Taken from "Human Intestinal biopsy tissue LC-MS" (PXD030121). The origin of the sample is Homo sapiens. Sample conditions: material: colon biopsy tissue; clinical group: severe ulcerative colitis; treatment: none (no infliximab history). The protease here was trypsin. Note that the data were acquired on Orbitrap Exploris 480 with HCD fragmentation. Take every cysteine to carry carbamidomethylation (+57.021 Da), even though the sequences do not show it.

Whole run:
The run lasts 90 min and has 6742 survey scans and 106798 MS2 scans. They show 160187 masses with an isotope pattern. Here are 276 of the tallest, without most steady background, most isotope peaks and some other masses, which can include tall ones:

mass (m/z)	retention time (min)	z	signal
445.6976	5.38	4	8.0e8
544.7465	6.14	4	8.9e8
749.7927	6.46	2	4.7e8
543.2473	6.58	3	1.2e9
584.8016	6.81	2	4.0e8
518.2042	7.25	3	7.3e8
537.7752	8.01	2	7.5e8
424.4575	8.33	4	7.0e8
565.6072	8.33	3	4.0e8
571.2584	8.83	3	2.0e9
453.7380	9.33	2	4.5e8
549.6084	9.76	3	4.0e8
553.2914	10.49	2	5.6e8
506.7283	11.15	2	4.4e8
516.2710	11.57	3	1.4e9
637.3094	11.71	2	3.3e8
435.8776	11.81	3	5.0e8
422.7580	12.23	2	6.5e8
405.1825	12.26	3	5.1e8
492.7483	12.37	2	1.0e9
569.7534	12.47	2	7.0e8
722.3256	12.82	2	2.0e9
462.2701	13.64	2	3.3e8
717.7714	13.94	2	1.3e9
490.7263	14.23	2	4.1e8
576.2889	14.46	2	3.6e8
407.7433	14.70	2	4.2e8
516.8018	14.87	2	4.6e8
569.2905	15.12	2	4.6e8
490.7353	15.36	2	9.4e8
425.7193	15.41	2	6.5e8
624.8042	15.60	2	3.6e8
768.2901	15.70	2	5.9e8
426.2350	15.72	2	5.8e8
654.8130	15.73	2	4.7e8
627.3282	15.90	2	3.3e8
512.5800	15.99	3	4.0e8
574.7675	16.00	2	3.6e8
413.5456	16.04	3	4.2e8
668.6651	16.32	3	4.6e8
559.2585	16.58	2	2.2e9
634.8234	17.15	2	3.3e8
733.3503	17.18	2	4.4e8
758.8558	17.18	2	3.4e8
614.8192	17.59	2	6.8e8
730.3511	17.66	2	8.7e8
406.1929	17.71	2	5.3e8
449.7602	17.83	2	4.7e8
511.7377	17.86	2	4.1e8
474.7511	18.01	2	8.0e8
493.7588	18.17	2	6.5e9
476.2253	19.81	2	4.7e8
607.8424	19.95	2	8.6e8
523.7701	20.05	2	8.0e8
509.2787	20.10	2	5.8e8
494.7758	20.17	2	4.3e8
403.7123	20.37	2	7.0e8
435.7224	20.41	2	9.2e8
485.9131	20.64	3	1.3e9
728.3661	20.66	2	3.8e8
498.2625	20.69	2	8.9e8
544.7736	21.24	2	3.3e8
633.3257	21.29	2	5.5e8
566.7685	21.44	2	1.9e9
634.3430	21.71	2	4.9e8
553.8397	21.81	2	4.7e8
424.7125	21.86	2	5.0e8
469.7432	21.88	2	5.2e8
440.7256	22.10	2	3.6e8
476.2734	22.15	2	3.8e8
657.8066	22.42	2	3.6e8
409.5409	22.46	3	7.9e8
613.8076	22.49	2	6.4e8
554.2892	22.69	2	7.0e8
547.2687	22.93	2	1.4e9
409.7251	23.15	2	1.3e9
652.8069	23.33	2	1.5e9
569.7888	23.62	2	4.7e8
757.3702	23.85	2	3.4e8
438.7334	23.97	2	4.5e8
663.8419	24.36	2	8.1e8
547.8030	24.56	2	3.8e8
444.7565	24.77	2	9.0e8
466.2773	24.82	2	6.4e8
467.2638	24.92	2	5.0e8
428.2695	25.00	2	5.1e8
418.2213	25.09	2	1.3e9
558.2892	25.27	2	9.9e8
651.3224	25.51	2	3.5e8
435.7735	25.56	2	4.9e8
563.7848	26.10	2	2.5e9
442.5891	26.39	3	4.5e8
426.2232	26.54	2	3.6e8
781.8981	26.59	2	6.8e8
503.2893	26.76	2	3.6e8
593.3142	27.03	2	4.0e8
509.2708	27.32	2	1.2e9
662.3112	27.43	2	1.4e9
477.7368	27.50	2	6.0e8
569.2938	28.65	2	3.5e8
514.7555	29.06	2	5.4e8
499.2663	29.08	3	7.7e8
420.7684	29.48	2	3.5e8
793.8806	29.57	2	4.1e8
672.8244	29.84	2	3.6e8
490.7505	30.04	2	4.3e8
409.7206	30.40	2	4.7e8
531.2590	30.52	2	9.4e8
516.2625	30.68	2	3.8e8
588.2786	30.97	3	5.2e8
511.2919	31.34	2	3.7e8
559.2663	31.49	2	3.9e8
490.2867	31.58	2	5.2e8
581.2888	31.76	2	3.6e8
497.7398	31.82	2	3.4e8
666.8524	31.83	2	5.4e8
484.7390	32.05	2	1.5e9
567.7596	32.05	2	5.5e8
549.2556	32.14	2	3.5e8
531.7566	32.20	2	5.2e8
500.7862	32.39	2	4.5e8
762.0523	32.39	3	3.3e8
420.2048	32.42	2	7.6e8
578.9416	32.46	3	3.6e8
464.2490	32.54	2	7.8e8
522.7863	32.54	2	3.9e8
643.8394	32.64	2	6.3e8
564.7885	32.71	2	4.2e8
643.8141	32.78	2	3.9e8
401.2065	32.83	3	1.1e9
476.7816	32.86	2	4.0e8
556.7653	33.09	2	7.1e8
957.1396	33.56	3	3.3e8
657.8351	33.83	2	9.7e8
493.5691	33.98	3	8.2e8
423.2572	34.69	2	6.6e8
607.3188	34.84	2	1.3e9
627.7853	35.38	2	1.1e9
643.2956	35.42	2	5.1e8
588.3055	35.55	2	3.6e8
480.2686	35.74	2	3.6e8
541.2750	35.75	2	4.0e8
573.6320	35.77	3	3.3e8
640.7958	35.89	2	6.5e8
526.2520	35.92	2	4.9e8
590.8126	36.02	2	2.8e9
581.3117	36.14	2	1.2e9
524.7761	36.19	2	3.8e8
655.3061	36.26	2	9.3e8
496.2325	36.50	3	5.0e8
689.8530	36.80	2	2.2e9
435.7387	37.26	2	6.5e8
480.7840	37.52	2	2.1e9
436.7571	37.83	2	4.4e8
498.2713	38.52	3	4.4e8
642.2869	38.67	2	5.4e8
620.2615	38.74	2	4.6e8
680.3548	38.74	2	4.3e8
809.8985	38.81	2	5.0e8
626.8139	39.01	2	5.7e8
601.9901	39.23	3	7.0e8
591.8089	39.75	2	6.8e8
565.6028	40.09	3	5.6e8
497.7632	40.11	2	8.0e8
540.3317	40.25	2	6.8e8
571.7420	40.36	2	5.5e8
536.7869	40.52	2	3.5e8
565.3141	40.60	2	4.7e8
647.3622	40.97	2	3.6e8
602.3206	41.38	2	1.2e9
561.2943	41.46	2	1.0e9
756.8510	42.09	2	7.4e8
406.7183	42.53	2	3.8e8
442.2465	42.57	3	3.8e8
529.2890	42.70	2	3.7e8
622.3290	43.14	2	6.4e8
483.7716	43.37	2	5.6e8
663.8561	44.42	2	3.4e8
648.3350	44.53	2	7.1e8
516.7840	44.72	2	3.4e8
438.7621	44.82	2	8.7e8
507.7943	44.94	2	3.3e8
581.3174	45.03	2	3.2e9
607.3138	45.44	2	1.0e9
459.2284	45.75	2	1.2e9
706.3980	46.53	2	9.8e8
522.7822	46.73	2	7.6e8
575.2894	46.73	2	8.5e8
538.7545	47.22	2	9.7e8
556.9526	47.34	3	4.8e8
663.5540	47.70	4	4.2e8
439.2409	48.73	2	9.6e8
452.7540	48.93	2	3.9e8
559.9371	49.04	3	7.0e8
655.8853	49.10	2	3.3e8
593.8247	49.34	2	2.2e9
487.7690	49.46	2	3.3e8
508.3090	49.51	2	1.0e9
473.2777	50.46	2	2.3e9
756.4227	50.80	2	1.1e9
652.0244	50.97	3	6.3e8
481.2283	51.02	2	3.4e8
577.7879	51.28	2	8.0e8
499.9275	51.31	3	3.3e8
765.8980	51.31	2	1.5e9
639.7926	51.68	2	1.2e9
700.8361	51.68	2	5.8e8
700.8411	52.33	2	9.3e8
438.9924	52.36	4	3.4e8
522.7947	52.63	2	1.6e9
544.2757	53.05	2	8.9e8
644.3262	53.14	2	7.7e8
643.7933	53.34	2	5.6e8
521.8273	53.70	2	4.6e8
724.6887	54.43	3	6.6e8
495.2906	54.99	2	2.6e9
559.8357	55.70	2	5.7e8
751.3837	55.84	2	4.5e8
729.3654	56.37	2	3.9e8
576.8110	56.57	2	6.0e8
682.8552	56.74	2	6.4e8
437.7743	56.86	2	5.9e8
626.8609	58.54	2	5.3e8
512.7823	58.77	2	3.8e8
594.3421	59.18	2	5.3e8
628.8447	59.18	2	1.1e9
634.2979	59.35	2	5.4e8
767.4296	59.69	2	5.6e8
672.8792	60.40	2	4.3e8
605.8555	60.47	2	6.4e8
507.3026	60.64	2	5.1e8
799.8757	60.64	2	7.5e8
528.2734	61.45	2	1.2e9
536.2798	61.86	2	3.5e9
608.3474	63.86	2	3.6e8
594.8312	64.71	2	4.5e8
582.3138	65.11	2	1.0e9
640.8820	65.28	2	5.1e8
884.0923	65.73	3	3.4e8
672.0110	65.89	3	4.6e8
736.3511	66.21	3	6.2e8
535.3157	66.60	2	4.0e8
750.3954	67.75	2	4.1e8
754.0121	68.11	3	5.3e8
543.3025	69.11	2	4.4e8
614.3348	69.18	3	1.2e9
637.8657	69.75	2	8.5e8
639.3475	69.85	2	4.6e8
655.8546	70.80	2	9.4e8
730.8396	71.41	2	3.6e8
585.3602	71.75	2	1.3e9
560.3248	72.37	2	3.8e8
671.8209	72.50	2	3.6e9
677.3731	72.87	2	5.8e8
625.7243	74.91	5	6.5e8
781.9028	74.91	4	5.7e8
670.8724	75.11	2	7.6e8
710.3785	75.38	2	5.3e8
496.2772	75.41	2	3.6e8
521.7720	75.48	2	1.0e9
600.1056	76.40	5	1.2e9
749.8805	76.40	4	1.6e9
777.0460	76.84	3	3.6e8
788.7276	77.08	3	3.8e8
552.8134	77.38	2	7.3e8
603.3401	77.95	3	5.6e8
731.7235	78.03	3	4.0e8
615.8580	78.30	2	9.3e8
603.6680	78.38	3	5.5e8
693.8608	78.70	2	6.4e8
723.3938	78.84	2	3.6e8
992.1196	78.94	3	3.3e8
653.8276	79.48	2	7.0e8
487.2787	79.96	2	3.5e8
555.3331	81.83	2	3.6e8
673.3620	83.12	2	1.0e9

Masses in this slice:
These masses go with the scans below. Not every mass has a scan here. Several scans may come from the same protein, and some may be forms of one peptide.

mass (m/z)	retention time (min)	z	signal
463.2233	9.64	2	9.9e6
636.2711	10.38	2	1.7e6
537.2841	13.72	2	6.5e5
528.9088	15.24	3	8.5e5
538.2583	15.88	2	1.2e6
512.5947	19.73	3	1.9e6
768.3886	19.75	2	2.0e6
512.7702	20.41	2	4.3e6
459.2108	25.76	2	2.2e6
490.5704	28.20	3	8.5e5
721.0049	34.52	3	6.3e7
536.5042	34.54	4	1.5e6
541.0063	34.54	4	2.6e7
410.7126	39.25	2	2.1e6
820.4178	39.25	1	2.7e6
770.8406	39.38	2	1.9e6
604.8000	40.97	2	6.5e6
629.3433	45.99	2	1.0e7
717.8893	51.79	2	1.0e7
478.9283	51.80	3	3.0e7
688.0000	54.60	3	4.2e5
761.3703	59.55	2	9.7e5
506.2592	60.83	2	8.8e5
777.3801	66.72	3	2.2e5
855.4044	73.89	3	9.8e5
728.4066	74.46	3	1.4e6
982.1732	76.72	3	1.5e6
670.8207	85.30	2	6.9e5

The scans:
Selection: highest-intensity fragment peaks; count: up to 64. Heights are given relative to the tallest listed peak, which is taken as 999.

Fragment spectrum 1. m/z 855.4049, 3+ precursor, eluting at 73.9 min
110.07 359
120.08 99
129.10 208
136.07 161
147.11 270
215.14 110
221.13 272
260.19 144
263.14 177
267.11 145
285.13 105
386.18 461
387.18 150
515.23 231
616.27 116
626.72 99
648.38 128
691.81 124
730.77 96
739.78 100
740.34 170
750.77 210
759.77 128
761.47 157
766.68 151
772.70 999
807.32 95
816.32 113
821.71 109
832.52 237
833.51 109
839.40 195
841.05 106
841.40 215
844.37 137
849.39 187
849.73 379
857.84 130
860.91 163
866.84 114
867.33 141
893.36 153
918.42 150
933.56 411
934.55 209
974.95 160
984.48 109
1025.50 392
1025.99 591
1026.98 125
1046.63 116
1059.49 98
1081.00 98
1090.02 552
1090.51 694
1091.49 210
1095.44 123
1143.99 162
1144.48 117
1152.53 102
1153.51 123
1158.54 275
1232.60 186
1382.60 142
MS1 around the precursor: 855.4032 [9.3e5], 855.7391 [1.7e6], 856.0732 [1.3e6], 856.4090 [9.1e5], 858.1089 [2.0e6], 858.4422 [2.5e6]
Sequences that fit: unidentified

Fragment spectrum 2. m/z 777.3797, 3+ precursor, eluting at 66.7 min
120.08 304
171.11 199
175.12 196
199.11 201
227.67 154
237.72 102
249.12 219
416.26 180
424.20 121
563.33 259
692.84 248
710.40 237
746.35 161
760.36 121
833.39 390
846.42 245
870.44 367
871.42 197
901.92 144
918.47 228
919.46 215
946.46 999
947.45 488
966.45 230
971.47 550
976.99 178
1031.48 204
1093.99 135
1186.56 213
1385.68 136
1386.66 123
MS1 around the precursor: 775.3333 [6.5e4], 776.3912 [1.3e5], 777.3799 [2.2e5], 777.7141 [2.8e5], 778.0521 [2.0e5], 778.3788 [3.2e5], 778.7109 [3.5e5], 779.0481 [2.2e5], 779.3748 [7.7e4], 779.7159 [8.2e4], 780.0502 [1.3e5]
Sequences that fit:
  VDRPYDSLPTSQTCFFQLR: 99%
Ions assigned: 120.08 is imm. F, 171.11 is internal-PT-28, 175.12 is y1, 199.11 is internal-PT, 416.26 is y3, 563.33 is y4, 692.84 is y11^2, 710.40 is y5, 746.35 is b6, 833.39 is b7, 870.44 is y6, 918.47 is a8, 946.46 is b8, 971.47 is y7, 1186.56 is y9

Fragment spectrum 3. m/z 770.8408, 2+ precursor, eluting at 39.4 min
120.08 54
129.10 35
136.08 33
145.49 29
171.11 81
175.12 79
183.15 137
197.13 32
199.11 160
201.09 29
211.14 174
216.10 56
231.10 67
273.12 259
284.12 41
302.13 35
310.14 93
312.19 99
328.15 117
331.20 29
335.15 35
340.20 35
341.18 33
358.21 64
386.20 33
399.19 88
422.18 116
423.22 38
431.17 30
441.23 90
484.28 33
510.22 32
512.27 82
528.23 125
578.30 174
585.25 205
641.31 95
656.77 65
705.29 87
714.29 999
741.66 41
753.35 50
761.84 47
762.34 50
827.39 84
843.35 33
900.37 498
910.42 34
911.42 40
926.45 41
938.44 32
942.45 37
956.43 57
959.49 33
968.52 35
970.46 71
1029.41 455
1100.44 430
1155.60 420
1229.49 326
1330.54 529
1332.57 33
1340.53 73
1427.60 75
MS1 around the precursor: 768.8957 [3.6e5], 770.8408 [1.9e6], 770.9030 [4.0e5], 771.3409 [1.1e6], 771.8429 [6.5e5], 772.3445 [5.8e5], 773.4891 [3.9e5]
Sequences that fit:
  LPTEAEWEYSCR: 99%
Ions assigned: 136.08 is imm. Y, 171.11 is internal-PT-28, 175.12 is y1, 183.15 is a2, 199.11 is internal-PT, 201.09 is internal-EA, 211.14 is b2, 231.10 is internal-TE, 284.12 is internal-TEA-18, 302.13 is internal-TEA, 310.14 is internal-PTE-18, 312.19 is b3, 328.15 is internal-PTE, 335.15 is y2, 399.19 is internal-PTEA, 422.18 is y3, 423.22 is b4-18, 431.17 is internal-TEAE, 441.23 is b4, 484.28 is a5, 512.27 is b5, 528.23 is internal-PTEAE, 585.25 is y4, 641.31 is b6, 656.77 is y10-18^2, 705.29 is y11-18^2, 714.29 is y5, 761.84 is precursor-18^2, 762.34 is precursor-18^2+i, 827.39 is b7, 900.37 is y6, 938.44 is b8-18, 956.43 is b8, 1029.41 is y7, 1100.44 is y8, 1229.49 is y9, 1330.54 is y10, 1427.60 is y11

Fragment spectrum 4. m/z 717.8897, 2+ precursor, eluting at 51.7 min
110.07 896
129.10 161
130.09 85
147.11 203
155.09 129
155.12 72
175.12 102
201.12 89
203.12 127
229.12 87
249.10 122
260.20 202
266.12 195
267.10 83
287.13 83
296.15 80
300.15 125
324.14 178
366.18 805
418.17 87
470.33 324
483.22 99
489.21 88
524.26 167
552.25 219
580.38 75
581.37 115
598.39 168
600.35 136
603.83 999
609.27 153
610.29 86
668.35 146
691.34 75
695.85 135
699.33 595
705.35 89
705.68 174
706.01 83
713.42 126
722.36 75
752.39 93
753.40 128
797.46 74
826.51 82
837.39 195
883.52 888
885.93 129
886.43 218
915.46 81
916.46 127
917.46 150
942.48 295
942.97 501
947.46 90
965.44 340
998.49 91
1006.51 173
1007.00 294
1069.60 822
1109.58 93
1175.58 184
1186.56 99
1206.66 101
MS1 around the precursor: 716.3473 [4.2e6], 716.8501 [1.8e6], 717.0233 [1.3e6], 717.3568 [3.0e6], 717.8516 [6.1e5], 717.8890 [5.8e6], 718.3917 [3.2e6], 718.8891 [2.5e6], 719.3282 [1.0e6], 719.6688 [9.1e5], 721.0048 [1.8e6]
Sequences that fit:
  VEHWGLDQPLLK: 99%
Ions assigned: 110.07 is imm. H, 129.10 is y1-18, 130.09 is y1-17, 147.11 is y1, 201.12 is a2, 229.12 is b2, 260.20 is y2, 296.15 is internal-HW-28, 324.14 is internal-HW, 366.18 is b3, 470.33 is y4, 483.22 is b8^2, 524.26 is a4, 552.25 is b4, 598.39 is y5, 603.83 is y10^2, 609.27 is b5, 668.35 is y11^2, 713.42 is y6, 722.36 is b6, 837.39 is b7, 883.52 is y8, 965.44 is b8, 1069.60 is y9, 1175.58 is b10, 1206.66 is y10

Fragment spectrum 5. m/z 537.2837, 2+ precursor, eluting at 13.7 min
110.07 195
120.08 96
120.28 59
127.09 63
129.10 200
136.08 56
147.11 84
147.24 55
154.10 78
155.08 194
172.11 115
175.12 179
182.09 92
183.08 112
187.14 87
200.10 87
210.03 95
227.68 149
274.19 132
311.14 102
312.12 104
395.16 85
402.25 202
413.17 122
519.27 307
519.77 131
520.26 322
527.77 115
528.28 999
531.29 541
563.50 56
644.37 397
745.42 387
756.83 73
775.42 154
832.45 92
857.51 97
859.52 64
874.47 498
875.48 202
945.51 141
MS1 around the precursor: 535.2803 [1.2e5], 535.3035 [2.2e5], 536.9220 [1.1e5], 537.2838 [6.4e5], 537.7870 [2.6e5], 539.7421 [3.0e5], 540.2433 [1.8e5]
Sequences that fit:
  QAETLEQVR: 99%
Ions assigned: 172.11 is a2, 175.12 is y1, 182.09 is b2-18, 183.08 is b2-17, 200.10 is b2, 274.19 is y2, 311.14 is b3-18, 312.12 is b3-17, 402.25 is y3, 413.17 is b4-17, 528.28 is precursor-18^2, 531.29 is y4, 644.37 is y5, 745.42 is y6, 874.47 is y7, 945.51 is y8

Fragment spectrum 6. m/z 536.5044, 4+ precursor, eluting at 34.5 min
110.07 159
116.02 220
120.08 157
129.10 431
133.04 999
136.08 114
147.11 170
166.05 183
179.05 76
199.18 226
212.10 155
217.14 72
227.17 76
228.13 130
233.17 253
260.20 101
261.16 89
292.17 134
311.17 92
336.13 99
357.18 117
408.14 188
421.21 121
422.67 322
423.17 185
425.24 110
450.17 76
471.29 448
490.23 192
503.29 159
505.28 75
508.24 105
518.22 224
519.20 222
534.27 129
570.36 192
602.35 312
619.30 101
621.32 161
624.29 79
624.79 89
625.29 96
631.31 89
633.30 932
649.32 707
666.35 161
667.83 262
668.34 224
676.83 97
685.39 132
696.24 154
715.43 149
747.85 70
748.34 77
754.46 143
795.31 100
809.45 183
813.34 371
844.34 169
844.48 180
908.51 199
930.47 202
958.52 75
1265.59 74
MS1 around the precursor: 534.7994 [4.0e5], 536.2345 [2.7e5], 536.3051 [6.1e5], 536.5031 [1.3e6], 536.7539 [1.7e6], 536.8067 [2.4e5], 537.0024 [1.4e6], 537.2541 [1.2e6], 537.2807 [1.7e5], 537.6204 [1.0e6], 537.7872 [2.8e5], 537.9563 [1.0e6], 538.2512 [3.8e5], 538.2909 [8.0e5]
Sequences that fit:
  KYEDICPST[-18.0106]HNMDVPNIK: 55%
  KYEDICPS[-18.0106]THNMDVPNIK: 30%
The peaks do not settle the modification site.
Ions assigned (top candidate): 110.07 is imm. H, 129.10 is y1-18, 133.04 is imm. C(cam), 136.08 is imm. Y, 147.11 is y1, 260.20 is y2, 292.17 is b2, 408.14 is internal-YED, 421.21 is b3, 471.29 is y4, 518.22 is b4-18, 519.20 is b4-17, 534.27 is y9^2, 570.36 is y5, 619.30 is y11^2, 621.32 is a5, 631.31 is b5-18, 649.32 is b5, 667.83 is y12^2, 685.39 is y6, 747.85 is y13^2, 748.34 is y13^2+i, 930.47 is y8

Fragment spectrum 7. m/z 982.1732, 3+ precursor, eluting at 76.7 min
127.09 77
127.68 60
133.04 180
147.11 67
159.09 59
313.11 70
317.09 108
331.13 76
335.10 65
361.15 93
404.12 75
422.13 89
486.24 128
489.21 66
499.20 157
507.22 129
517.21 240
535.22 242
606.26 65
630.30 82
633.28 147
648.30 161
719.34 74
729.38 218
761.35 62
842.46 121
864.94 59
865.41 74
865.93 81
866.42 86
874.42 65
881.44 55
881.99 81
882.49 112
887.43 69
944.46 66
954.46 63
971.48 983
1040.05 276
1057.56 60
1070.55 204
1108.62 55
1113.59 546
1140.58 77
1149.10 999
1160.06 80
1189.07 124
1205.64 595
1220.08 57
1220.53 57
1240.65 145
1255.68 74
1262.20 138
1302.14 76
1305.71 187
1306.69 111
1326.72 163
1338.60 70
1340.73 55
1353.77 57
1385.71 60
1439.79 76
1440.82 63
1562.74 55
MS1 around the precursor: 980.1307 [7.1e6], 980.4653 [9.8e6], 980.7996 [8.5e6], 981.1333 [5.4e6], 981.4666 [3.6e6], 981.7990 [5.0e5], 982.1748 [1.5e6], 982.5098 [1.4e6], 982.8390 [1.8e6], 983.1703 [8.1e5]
Sequences that fit:
  SSCSLIAFNSDRPGVLGIVPLQGQGEDK: 99%
Ions assigned: 133.04 is imm. C(cam), 147.11 is y1, 317.09 is b3-18, 335.10 is b3, 361.15 is internal-CSL, 404.12 is b4-18, 422.13 is b4, 486.24 is y9^2, 507.22 is a5, 517.21 is b5-18, 535.22 is b5, 630.30 is b6-18, 633.28 is y6, 648.30 is b6, 719.34 is b7, 761.35 is y7, 866.42 is b8, 874.42 is y8, 881.44 is b17^2, 881.99 is y17^2, 882.49 is y17^2+i, 954.46 is y9-17, 971.48 is y9, 1040.05 is y20^2, 1070.55 is y10, 1113.59 is y21^2, 1140.58 is y22-17^2, 1149.10 is y22^2, 1205.64 is y23^2, 1240.65 is y12, 1262.20 is y24^2, 1305.71 is y25^2, 1338.60 is b12, 1385.71 is y26^2

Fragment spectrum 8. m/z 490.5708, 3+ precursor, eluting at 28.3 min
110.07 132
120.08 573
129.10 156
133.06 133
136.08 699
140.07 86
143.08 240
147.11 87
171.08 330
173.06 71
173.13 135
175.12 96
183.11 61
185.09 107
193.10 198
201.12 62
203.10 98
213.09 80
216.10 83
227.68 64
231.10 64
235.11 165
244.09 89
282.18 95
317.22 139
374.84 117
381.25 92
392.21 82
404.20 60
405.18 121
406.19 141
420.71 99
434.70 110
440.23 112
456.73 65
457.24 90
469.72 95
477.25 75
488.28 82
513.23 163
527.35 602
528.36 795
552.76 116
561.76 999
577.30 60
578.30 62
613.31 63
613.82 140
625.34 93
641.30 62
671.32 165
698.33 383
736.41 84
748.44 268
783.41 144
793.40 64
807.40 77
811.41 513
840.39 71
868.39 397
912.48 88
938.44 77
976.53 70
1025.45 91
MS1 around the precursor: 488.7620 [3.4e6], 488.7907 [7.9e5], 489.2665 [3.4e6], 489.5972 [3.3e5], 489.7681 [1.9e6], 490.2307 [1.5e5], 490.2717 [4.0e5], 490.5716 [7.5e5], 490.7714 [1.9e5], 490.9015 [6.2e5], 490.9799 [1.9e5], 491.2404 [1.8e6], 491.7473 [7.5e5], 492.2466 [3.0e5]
Sequences that fit:
  FSIPSMTEHHAGR: 99%
Ions assigned: 110.07 is imm. H, 120.08 is imm. F, 175.12 is y1, 235.11 is b2, 374.84 is y10^3, 404.20 is y7^2, 440.23 is y4, 469.72 is y8^2, 513.23 is y9^2, 552.76 is y10-18^2, 561.76 is y10^2, 577.30 is y5, 807.40 is y7, 938.44 is y8, 1025.45 is y9

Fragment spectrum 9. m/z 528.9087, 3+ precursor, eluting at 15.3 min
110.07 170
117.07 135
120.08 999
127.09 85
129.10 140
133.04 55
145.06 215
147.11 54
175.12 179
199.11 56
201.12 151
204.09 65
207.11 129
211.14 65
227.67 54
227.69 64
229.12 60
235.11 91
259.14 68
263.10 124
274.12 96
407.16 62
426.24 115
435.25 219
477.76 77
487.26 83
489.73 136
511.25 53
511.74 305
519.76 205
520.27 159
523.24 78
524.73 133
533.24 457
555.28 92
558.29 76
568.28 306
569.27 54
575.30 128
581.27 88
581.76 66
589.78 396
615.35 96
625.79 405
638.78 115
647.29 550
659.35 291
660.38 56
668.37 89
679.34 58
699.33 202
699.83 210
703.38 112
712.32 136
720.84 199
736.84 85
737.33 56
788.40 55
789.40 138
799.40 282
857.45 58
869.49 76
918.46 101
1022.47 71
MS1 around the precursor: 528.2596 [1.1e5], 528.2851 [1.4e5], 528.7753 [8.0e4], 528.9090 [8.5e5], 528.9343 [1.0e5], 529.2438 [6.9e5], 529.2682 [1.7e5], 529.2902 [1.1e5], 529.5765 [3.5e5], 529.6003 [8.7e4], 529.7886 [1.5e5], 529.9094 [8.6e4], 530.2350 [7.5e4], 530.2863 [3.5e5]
Sequences that fit:
  GSFDISCDKDNK[+43.0058]R: 80%
  anything else: 20%
Ions assigned: 117.07 is a2, 120.08 is imm. F, 133.04 is imm. C(cam), 145.06 is b2, 175.12 is y1, 201.12 is internal-IS, 207.11 is internal-SF-28, 229.12 is internal-DI, 235.11 is internal-SF, 263.10 is internal-FD, 274.12 is b3-18, 407.16 is b4, 489.73 is y7^2, 524.73 is y8-17^2, 533.24 is y8^2, 581.27 is y9-17^2, 589.78 is y9^2, 638.78 is y10-17^2, 647.29 is y10^2, 703.38 is y5, 712.32 is y11-17^2, 720.84 is y11^2

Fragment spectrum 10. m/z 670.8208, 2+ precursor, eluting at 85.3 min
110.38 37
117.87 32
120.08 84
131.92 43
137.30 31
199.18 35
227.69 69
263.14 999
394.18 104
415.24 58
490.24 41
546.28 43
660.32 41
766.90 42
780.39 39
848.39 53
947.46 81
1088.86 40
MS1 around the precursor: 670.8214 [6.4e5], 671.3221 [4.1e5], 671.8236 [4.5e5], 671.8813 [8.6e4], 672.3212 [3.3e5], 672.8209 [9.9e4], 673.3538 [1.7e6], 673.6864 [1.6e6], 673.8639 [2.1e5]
Sequences that fit:
  LSSMNPAFVMPF: 75%
  anything else: 25%
Ions assigned: 120.08 is imm. F, 263.14 is y2, 394.18 is y3, 415.24 is internal-PAFV, 546.28 is internal-PAFVM, 848.39 is b8, 947.46 is b9

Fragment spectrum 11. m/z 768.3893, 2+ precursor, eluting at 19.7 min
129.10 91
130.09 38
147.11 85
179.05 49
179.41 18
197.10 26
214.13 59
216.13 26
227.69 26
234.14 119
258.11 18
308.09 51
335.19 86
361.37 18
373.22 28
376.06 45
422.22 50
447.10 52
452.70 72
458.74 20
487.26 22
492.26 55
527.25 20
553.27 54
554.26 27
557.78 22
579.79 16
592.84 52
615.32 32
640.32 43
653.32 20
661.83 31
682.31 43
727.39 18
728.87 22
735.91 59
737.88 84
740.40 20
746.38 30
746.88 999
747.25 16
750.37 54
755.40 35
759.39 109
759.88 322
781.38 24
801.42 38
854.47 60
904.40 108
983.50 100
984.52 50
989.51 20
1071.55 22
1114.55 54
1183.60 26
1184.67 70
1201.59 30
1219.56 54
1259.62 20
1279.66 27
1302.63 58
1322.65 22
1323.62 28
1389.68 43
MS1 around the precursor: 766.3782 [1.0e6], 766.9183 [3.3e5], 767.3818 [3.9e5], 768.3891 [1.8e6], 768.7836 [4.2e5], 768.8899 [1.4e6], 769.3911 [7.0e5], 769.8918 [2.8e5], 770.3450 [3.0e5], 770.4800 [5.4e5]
Sequences that fit:
  GRPCK[+43.0058]IVEMSTSK: 85%
  anything else: 15%
Ions assigned: 129.10 is y1-18, 130.09 is y1-17, 147.11 is y1, 197.10 is b2-17, 214.13 is b2, 216.13 is y2-18, 234.14 is y2, 335.19 is y3, 422.22 is y4, 492.26 is b8^2, 553.27 is y5, 557.78 is b9^2, 653.32 is y11-17^2, 661.83 is y11^2, 682.31 is y6, 755.40 is b6, 759.39 is precursor-18^2, 759.88 is precursor-17^2, 781.38 is y7, 854.47 is b7, 1114.55 is b9, 1201.59 is b10, 1302.63 is b11, 1322.65 is y11

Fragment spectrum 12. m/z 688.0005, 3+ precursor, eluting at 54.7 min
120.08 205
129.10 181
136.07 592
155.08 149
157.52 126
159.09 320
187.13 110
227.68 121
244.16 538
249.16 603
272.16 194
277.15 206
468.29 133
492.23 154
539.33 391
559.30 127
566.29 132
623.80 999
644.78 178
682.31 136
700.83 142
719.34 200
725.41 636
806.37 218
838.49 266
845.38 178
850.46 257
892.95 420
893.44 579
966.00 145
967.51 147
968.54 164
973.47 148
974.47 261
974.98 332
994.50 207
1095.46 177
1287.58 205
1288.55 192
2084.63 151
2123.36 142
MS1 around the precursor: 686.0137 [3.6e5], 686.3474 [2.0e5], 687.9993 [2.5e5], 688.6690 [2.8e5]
Sequences that fit:
  RPTLAWLEDSSSCSDIPK: 99%
Ions assigned: 129.10 is y1-18, 159.09 is imm. W, 244.16 is y2, 468.29 is b4, 539.33 is b5, 559.30 is y5, 682.31 is precursor-17^3, 719.34 is y6, 725.41 is b6, 806.37 is y7, 838.49 is b7, 845.38 is y15-18^2, 1095.46 is y10

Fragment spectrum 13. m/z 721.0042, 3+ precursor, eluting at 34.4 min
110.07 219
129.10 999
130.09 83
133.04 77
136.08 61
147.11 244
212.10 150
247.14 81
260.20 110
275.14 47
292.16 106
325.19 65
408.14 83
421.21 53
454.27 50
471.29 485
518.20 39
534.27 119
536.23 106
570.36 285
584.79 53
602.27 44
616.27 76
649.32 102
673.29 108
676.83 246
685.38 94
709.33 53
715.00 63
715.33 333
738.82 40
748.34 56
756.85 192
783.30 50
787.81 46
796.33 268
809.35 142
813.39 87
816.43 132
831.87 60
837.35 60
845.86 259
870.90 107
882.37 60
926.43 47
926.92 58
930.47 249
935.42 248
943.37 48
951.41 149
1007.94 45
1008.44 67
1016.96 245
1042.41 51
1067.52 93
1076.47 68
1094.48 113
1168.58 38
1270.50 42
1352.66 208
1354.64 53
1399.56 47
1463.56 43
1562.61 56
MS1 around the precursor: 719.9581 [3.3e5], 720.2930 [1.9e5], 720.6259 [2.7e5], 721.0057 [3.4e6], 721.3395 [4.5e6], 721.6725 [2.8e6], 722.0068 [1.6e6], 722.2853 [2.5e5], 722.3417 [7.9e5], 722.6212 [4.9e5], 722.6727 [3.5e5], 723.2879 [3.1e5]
Sequences that fit:
  KYEDICPSTHNMDVPNIK: 99%
Ions assigned: 110.07 is imm. H, 129.10 is y1-18, 130.09 is y1-17, 133.04 is imm. C(cam), 136.08 is imm. Y, 147.11 is y1, 212.10 is internal-PN, 260.20 is y2, 275.14 is b2-17, 292.16 is b2, 325.19 is internal-PNI, 408.14 is internal-YED, 421.21 is b3, 454.27 is y4-17, 471.29 is y4, 534.27 is y9^2, 536.23 is b4, 570.36 is y5, 584.79 is y10^2, 616.27 is b10^2, 649.32 is b5, 673.29 is b11^2, 676.83 is y12^2, 685.38 is y6, 715.00 is precursor-18^3, 715.33 is precursor-17^3, 738.82 is b12^2, 748.34 is y13-17^2, 756.85 is y13^2, 787.81 is b13-17^2, 796.33 is b13^2, 809.35 is b6, 813.39 is y14^2, 816.43 is y7, 837.35 is b14-17^2, 845.86 is b14^2, 870.90 is y15^2, 926.92 is y16-17^2, 930.47 is y8, 935.42 is y16^2, 951.41 is b16^2, 1007.94 is b17^2, 1008.44 is y17-17^2, 1016.96 is y17^2, 1067.52 is y9, 1076.47 is b9-18, 1094.48 is b9, 1168.58 is y10, 1352.66 is y12

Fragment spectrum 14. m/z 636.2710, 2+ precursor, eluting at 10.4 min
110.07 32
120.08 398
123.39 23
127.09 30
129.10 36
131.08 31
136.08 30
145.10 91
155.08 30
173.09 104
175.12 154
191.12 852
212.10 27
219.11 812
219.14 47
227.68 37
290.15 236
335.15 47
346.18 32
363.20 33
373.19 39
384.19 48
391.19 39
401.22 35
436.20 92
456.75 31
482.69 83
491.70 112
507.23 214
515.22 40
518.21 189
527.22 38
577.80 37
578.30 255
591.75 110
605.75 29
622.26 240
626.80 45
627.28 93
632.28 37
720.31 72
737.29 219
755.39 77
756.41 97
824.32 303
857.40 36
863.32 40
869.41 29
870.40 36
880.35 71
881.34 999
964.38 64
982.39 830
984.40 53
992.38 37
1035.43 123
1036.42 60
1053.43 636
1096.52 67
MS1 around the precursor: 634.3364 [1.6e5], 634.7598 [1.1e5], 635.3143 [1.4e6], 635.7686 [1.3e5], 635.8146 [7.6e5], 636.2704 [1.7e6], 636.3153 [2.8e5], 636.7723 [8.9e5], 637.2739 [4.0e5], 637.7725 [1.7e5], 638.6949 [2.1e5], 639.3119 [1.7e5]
Sequences that fit:
  AFATGSDDATCR: 99%
Ions assigned: 120.08 is imm. F, 145.10 is internal-AT-28, 155.08 is internal-AT-18, 173.09 is internal-AT, 175.12 is y1, 191.12 is a2, 219.11 is b2, 290.15 is b3, 335.15 is y2, 363.20 is a4, 373.19 is b4-18, 391.19 is b4, 436.20 is y3, 482.69 is y9-18^2, 491.70 is y9^2, 507.23 is y4, 518.21 is y10-18^2, 527.22 is y10^2, 591.75 is y11-18^2, 622.26 is y5, 737.29 is y6, 824.32 is y7, 863.32 is y8-18, 881.34 is y8, 964.38 is y9-18, 982.39 is y9, 1053.43 is y10

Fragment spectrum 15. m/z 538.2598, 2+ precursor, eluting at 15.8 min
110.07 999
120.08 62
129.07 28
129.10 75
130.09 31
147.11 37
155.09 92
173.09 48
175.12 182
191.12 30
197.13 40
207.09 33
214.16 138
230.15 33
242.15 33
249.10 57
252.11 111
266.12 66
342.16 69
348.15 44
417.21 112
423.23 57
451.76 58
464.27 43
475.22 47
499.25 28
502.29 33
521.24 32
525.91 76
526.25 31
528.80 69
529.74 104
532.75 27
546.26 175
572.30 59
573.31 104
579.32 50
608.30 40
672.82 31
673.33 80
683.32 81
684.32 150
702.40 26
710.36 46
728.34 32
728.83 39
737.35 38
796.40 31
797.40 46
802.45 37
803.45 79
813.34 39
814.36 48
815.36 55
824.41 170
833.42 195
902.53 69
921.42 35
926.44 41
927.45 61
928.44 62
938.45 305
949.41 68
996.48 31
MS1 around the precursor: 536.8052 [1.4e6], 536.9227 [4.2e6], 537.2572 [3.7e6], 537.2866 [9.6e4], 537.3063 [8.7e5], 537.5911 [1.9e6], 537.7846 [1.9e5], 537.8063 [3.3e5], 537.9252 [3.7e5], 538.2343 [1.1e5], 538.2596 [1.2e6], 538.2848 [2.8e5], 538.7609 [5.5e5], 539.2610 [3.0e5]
Sequences that fit:
  HNNMASFVR: 99%
Ions assigned: 110.07 is imm. H, 120.08 is imm. F, 175.12 is y1, 249.10 is b4^2, 252.11 is b2, 348.15 is b3-18, 529.74 is precursor-17^2, 579.32 is y5, 710.36 is y6, 824.41 is y7, 921.42 is y8-17, 938.45 is y8
Likely also present: HQAFEAELHANADR (3+, m/z 536.92): 266.12 is b2, 475.22 is y4, 546.26 is y5, 796.40 is y7, 926.44 is b8

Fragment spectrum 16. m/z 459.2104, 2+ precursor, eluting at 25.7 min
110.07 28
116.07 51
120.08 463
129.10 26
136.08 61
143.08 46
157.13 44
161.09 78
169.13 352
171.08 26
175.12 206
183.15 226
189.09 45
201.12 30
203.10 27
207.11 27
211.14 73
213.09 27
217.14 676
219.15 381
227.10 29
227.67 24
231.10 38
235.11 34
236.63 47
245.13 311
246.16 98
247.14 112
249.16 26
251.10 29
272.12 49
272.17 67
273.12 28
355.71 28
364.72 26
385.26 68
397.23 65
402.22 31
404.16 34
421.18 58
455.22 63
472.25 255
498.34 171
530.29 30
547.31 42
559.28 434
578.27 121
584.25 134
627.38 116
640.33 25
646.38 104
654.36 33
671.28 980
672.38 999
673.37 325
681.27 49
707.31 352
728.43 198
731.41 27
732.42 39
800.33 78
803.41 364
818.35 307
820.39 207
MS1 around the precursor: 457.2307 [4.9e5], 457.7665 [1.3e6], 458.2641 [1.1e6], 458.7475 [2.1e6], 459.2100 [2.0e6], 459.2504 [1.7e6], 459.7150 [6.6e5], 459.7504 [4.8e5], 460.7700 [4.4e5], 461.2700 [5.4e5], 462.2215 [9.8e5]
Sequences that fit:
  VFSYMDR: 99%
Ions assigned: 120.08 is imm. F, 136.08 is imm. Y, 175.12 is y1, 219.15 is a2, 247.14 is b2, 273.12 is y2-17, 404.16 is y3-17, 421.18 is y3, 584.25 is y4, 671.28 is y5, 800.33 is y6-18, 818.35 is y6

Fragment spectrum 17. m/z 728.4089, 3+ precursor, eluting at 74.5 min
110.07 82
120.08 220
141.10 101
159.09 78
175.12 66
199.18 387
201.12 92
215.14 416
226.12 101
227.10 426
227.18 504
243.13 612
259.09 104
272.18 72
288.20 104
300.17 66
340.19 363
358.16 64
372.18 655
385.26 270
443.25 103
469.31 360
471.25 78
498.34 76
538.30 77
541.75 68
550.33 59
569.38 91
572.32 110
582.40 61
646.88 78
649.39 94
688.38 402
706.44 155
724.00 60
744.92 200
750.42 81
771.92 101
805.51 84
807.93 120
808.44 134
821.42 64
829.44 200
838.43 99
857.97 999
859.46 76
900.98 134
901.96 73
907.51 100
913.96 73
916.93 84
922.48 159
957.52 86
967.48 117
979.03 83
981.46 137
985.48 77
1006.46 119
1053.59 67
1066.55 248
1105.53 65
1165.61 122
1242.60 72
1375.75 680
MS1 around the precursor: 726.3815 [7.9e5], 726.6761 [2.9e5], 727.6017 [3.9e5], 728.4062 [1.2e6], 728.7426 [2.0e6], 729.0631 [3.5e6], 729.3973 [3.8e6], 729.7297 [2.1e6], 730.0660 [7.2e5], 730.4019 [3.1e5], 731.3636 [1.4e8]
Sequences that fit:
  LIIWDSYTTNK[+43.0058]VHAIPLR: 70%
  anything else: 30%
Ions assigned: 110.07 is imm. H, 159.09 is imm. W, 175.12 is y1, 199.18 is a2, 227.18 is b2, 288.20 is y2, 385.26 is y3, 498.34 is y4, 569.38 is y5, 646.88 is y11^2, 706.44 is y6, 771.92 is y13^2, 805.51 is y7, 829.44 is y14^2, 913.96 is y15-17^2, 922.48 is y15^2, 979.03 is y16^2

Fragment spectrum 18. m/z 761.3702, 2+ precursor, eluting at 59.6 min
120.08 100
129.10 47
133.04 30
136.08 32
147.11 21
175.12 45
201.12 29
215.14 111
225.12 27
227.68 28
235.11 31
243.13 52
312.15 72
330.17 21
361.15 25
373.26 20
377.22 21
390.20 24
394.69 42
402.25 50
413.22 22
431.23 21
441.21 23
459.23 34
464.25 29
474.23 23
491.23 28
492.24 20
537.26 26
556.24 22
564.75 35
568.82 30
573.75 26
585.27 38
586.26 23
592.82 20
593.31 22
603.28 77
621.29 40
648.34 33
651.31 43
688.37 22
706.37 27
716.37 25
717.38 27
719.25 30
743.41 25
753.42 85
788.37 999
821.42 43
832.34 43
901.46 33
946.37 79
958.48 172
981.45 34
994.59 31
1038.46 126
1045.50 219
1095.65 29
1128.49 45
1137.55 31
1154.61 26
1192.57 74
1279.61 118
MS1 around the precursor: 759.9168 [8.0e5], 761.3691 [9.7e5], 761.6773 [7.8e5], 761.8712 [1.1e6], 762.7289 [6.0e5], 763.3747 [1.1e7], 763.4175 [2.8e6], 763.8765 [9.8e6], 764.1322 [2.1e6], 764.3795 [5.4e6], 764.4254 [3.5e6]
Sequences that fit:
  ELSFSGIPCEGGLR: 99%
Ions assigned: 120.08 is imm. F, 133.04 is imm. C(cam), 175.12 is y1, 201.12 is internal-LS, 215.14 is a2, 225.12 is b2-18, 235.11 is internal-SF, 243.13 is b2, 312.15 is b3-18, 330.17 is b3, 394.69 is y7^2, 402.25 is y4, 459.23 is b4-18, 603.28 is b6-18, 621.29 is b6, 716.37 is b7-18, 788.37 is y7, 901.46 is y8, 958.48 is y9, 1045.50 is y10, 1192.57 is y11, 1279.61 is y12

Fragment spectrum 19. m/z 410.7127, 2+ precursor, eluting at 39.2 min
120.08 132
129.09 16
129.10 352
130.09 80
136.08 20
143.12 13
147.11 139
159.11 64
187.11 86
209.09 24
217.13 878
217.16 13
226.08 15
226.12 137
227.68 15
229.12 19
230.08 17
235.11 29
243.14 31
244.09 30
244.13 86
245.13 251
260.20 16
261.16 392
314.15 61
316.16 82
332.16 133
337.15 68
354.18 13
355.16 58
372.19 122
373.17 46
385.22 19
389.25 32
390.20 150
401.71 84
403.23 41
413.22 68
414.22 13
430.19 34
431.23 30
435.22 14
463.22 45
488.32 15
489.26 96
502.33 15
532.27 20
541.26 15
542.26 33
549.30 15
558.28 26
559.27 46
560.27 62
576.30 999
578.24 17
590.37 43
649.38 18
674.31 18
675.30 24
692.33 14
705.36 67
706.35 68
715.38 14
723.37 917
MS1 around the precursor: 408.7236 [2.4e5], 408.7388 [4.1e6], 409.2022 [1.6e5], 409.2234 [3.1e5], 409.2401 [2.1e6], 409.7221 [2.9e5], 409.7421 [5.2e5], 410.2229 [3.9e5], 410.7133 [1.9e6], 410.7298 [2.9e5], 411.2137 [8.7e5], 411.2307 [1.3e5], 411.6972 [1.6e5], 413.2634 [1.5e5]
Sequences that fit:
  MLSDLNK: 85%
  anything else: 15%
Ions assigned: 129.10 is y1-18, 130.09 is y1-17, 147.11 is y1, 217.13 is a2, 229.12 is internal-DL, 243.14 is y2-18, 244.13 is y2-17, 245.13 is b2, 261.16 is y2, 314.15 is b3-18, 332.16 is b3, 401.71 is precursor-18^2, 430.19 is internal-SDLN, 489.26 is y4, 542.26 is b5-18, 558.28 is y5-18, 559.27 is y5-17, 560.27 is b5, 576.30 is y5, 674.31 is b6

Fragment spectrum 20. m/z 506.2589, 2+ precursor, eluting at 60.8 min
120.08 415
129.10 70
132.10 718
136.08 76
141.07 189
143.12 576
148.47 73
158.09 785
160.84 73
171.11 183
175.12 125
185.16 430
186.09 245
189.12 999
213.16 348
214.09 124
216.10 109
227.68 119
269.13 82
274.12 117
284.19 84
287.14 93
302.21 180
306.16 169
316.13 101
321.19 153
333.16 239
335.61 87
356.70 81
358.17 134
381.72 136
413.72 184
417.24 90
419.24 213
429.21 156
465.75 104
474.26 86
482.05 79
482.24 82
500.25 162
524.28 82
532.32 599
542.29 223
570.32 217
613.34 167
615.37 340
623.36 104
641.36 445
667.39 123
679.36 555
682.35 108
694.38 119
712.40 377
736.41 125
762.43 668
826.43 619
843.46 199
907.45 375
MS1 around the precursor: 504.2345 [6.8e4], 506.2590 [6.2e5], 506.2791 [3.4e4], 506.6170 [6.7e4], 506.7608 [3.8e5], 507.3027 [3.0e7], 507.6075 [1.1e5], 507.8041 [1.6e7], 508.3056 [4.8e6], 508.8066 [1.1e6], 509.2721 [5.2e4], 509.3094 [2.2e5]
Sequences that fit:
  NAFM[+15.9949]LLMR: 99%
Ions assigned: 120.08 is imm. F, 158.09 is a2, 175.12 is y1, 186.09 is b2, 306.16 is y2, 316.13 is b3-17, 333.16 is b3, 381.72 is y6-64^2, 413.72 is y6^2, 419.24 is y3, 474.26 is precursor-64^2, 532.32 is y4, 615.37 is y5-64, 679.36 is y5, 762.43 is y6-64, 826.43 is y6

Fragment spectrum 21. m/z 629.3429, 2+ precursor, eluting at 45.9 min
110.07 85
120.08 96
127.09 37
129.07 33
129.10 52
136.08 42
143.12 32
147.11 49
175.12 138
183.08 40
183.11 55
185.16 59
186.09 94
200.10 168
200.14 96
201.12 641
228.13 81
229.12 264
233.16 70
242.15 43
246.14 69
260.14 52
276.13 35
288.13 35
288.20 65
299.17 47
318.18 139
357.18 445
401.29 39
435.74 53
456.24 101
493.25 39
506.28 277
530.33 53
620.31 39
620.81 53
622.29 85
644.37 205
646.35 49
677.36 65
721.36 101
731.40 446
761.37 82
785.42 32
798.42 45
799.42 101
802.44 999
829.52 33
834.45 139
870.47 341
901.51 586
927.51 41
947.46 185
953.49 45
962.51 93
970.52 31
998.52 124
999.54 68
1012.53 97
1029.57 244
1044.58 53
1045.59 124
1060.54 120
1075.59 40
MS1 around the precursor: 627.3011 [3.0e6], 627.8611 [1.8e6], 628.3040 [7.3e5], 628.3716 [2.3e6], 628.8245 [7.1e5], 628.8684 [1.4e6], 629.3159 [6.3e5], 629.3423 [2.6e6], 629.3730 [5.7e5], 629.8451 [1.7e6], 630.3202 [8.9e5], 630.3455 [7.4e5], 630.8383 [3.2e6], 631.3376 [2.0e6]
Sequences that fit:
  DIQVASNEILR: 99%
Ions assigned: 175.12 is y1, 200.14 is internal-QV-28, 201.12 is a2, 228.13 is internal-QV, 229.12 is b2, 242.15 is internal-IQ, 288.20 is y2, 299.17 is internal-QVA, 357.18 is b3, 401.29 is y3, 456.24 is b4, 506.28 is y9-18^2, 530.33 is y4, 644.37 is y5, 731.40 is y6, 785.42 is y7-17, 802.44 is y7, 901.51 is y8, 1012.53 is y9-17, 1029.57 is y9

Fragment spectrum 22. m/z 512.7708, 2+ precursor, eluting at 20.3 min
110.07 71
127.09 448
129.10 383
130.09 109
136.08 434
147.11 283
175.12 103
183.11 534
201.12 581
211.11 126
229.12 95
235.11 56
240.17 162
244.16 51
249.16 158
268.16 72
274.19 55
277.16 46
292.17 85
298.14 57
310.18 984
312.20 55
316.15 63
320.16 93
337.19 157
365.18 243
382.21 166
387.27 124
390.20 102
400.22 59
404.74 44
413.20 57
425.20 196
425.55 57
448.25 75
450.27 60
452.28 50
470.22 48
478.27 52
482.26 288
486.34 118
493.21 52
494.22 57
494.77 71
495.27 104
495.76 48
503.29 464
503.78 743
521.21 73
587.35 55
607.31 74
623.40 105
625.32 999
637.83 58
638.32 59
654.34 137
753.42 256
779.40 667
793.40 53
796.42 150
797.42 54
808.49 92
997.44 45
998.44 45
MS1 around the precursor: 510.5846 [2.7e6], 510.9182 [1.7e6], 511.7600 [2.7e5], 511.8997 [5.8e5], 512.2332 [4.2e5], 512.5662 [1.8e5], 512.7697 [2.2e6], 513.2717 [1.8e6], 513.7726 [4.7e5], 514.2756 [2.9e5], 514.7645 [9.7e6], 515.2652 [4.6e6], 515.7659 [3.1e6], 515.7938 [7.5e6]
Sequences that fit:
  EVK[+43.0058]LSDYK: 90%
Ions assigned: 129.10 is y1-18, 130.09 is y1-17, 136.08 is imm. Y, 147.11 is y1, 201.12 is a2, 211.11 is b2-18, 229.12 is b2, 292.17 is y2-18, 298.14 is internal-LSD-18, 310.18 is y2, 316.15 is internal-LSD, 382.21 is b3-18, 390.20 is y6-17^2, 400.22 is b3, 425.20 is y3, 448.25 is y7^2, 494.22 is y4-18, 607.31 is y5-18, 625.32 is y5, 779.40 is y6-17, 796.42 is y6

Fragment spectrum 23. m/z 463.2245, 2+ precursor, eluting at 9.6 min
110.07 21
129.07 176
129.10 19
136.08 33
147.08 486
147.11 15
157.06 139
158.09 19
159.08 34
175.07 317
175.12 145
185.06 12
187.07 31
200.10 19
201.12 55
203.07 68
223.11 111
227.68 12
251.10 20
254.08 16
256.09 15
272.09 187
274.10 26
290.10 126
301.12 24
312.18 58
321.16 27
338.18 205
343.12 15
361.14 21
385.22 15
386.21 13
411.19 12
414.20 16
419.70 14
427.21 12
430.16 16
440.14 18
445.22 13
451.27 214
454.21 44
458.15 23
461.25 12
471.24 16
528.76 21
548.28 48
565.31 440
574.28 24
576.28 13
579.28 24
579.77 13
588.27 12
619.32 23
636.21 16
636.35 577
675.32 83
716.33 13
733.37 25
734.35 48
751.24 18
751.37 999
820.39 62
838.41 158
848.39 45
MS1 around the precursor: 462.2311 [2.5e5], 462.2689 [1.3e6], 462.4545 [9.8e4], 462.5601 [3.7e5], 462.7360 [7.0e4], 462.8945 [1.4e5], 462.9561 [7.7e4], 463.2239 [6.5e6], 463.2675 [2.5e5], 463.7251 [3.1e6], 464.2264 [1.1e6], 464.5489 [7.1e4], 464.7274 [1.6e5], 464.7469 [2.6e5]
Sequences that fit:
  SSDANLYR: 99%
Ions assigned: 136.08 is imm. Y, 147.08 is a2, 157.06 is b2-18, 158.09 is y1-17, 159.08 is internal-DA-28, 175.07 is b2, 175.12 is y1, 185.06 is internal-SD-18, 187.07 is internal-DA, 203.07 is internal-SD, 256.09 is internal-SDA-18, 272.09 is b3-18, 274.10 is internal-SDA, 290.10 is b3, 301.12 is internal-DAN, 321.16 is y2-17, 338.18 is y2, 343.12 is b4-18, 361.14 is b4, 411.19 is y7-17^2, 414.20 is internal-DANL, 451.27 is y3, 458.15 is b5-17, 548.28 is y4-17, 565.31 is y4, 588.27 is b6, 619.32 is y5-17, 636.35 is y5, 733.37 is y6-18, 734.35 is y6-17, 751.37 is y6, 820.39 is y7-18, 838.41 is y7

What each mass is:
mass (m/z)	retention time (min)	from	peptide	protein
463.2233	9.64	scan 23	SSDANLYR	CAMP
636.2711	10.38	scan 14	AFATGSDDATCR	GNB1 (or a close relative)
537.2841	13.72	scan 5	QAETLEQVR	RABEP2
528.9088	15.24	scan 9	GSFDISCDKDNK[+43.0058]R (uncertain)	CAMP, if the peptide is right
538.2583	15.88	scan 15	HNNMASFVR	HSF1 (or a close relative)
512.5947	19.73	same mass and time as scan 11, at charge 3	GRPCK[+43.0058]IVEMSTSK	EIF5A (or a close relative)
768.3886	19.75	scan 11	GRPCK[+43.0058]IVEMSTSK	EIF5A (or a close relative)
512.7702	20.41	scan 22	EVK[+43.0058]LSDYK	PRDX2
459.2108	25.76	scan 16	VFSYMDR	TAP2
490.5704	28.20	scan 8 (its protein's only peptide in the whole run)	FSIPSMTEHHAGR	LILRB3 (or a close relative) (rests on one peptide)
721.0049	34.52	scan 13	KYEDICPSTHNMDVPNIK	EIF5A (or a close relative)
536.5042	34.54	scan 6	KYEDICPST[-18.0106]HNMDVPNIK (site uncertain)	EIF5A (or a close relative)
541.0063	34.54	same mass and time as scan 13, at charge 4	KYEDICPSTHNMDVPNIK	EIF5A (or a close relative)
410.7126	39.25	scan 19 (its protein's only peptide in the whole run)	MLSDLNK	SYCE3 (rests on one peptide)
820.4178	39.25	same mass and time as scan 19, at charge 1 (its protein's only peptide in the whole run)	MLSDLNK	SYCE3 (rests on one peptide)
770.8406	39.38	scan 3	LPTEAEWEYSCR	SUMF1
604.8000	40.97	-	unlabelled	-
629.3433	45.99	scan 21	DIQVASNEILR	ENTPD1
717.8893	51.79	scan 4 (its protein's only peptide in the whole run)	VEHWGLDQPLLK	HLA-DPA1 (rests on one peptide)
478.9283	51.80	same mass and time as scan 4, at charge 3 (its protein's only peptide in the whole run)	VEHWGLDQPLLK	HLA-DPA1 (rests on one peptide)
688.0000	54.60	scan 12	RPTLAWLEDSSSCSDIPK	BIRC6
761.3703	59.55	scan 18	ELSFSGIPCEGGLR	TBC1D13
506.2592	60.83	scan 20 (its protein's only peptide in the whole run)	NAFM[+15.9949]LLMR	SLC44A4 (rests on one peptide)
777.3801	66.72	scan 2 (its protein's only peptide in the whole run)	VDRPYDSLPTSQTCFFQLR	HERC1 (rests on one peptide)
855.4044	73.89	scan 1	unlabelled	-
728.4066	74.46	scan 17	LIIWDSYTTNK[+43.0058]VHAIPLR (uncertain)	GNB1 (or a close relative), if the peptide is right
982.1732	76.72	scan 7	SSCSLIAFNSDRPGVLGIVPLQGQGEDK	CORO7
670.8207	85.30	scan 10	LSSMNPAFVMPF (uncertain)	MTOR, if the peptide is right

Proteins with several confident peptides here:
- Scans 6, 11 and 13: 2 peptides of Eukaryotic translation initiation factor 5A-1 (EIF5A, P63241). These scans cover residues 35-47 and 68-85 of its 154 residues. Each could also come from a close relative.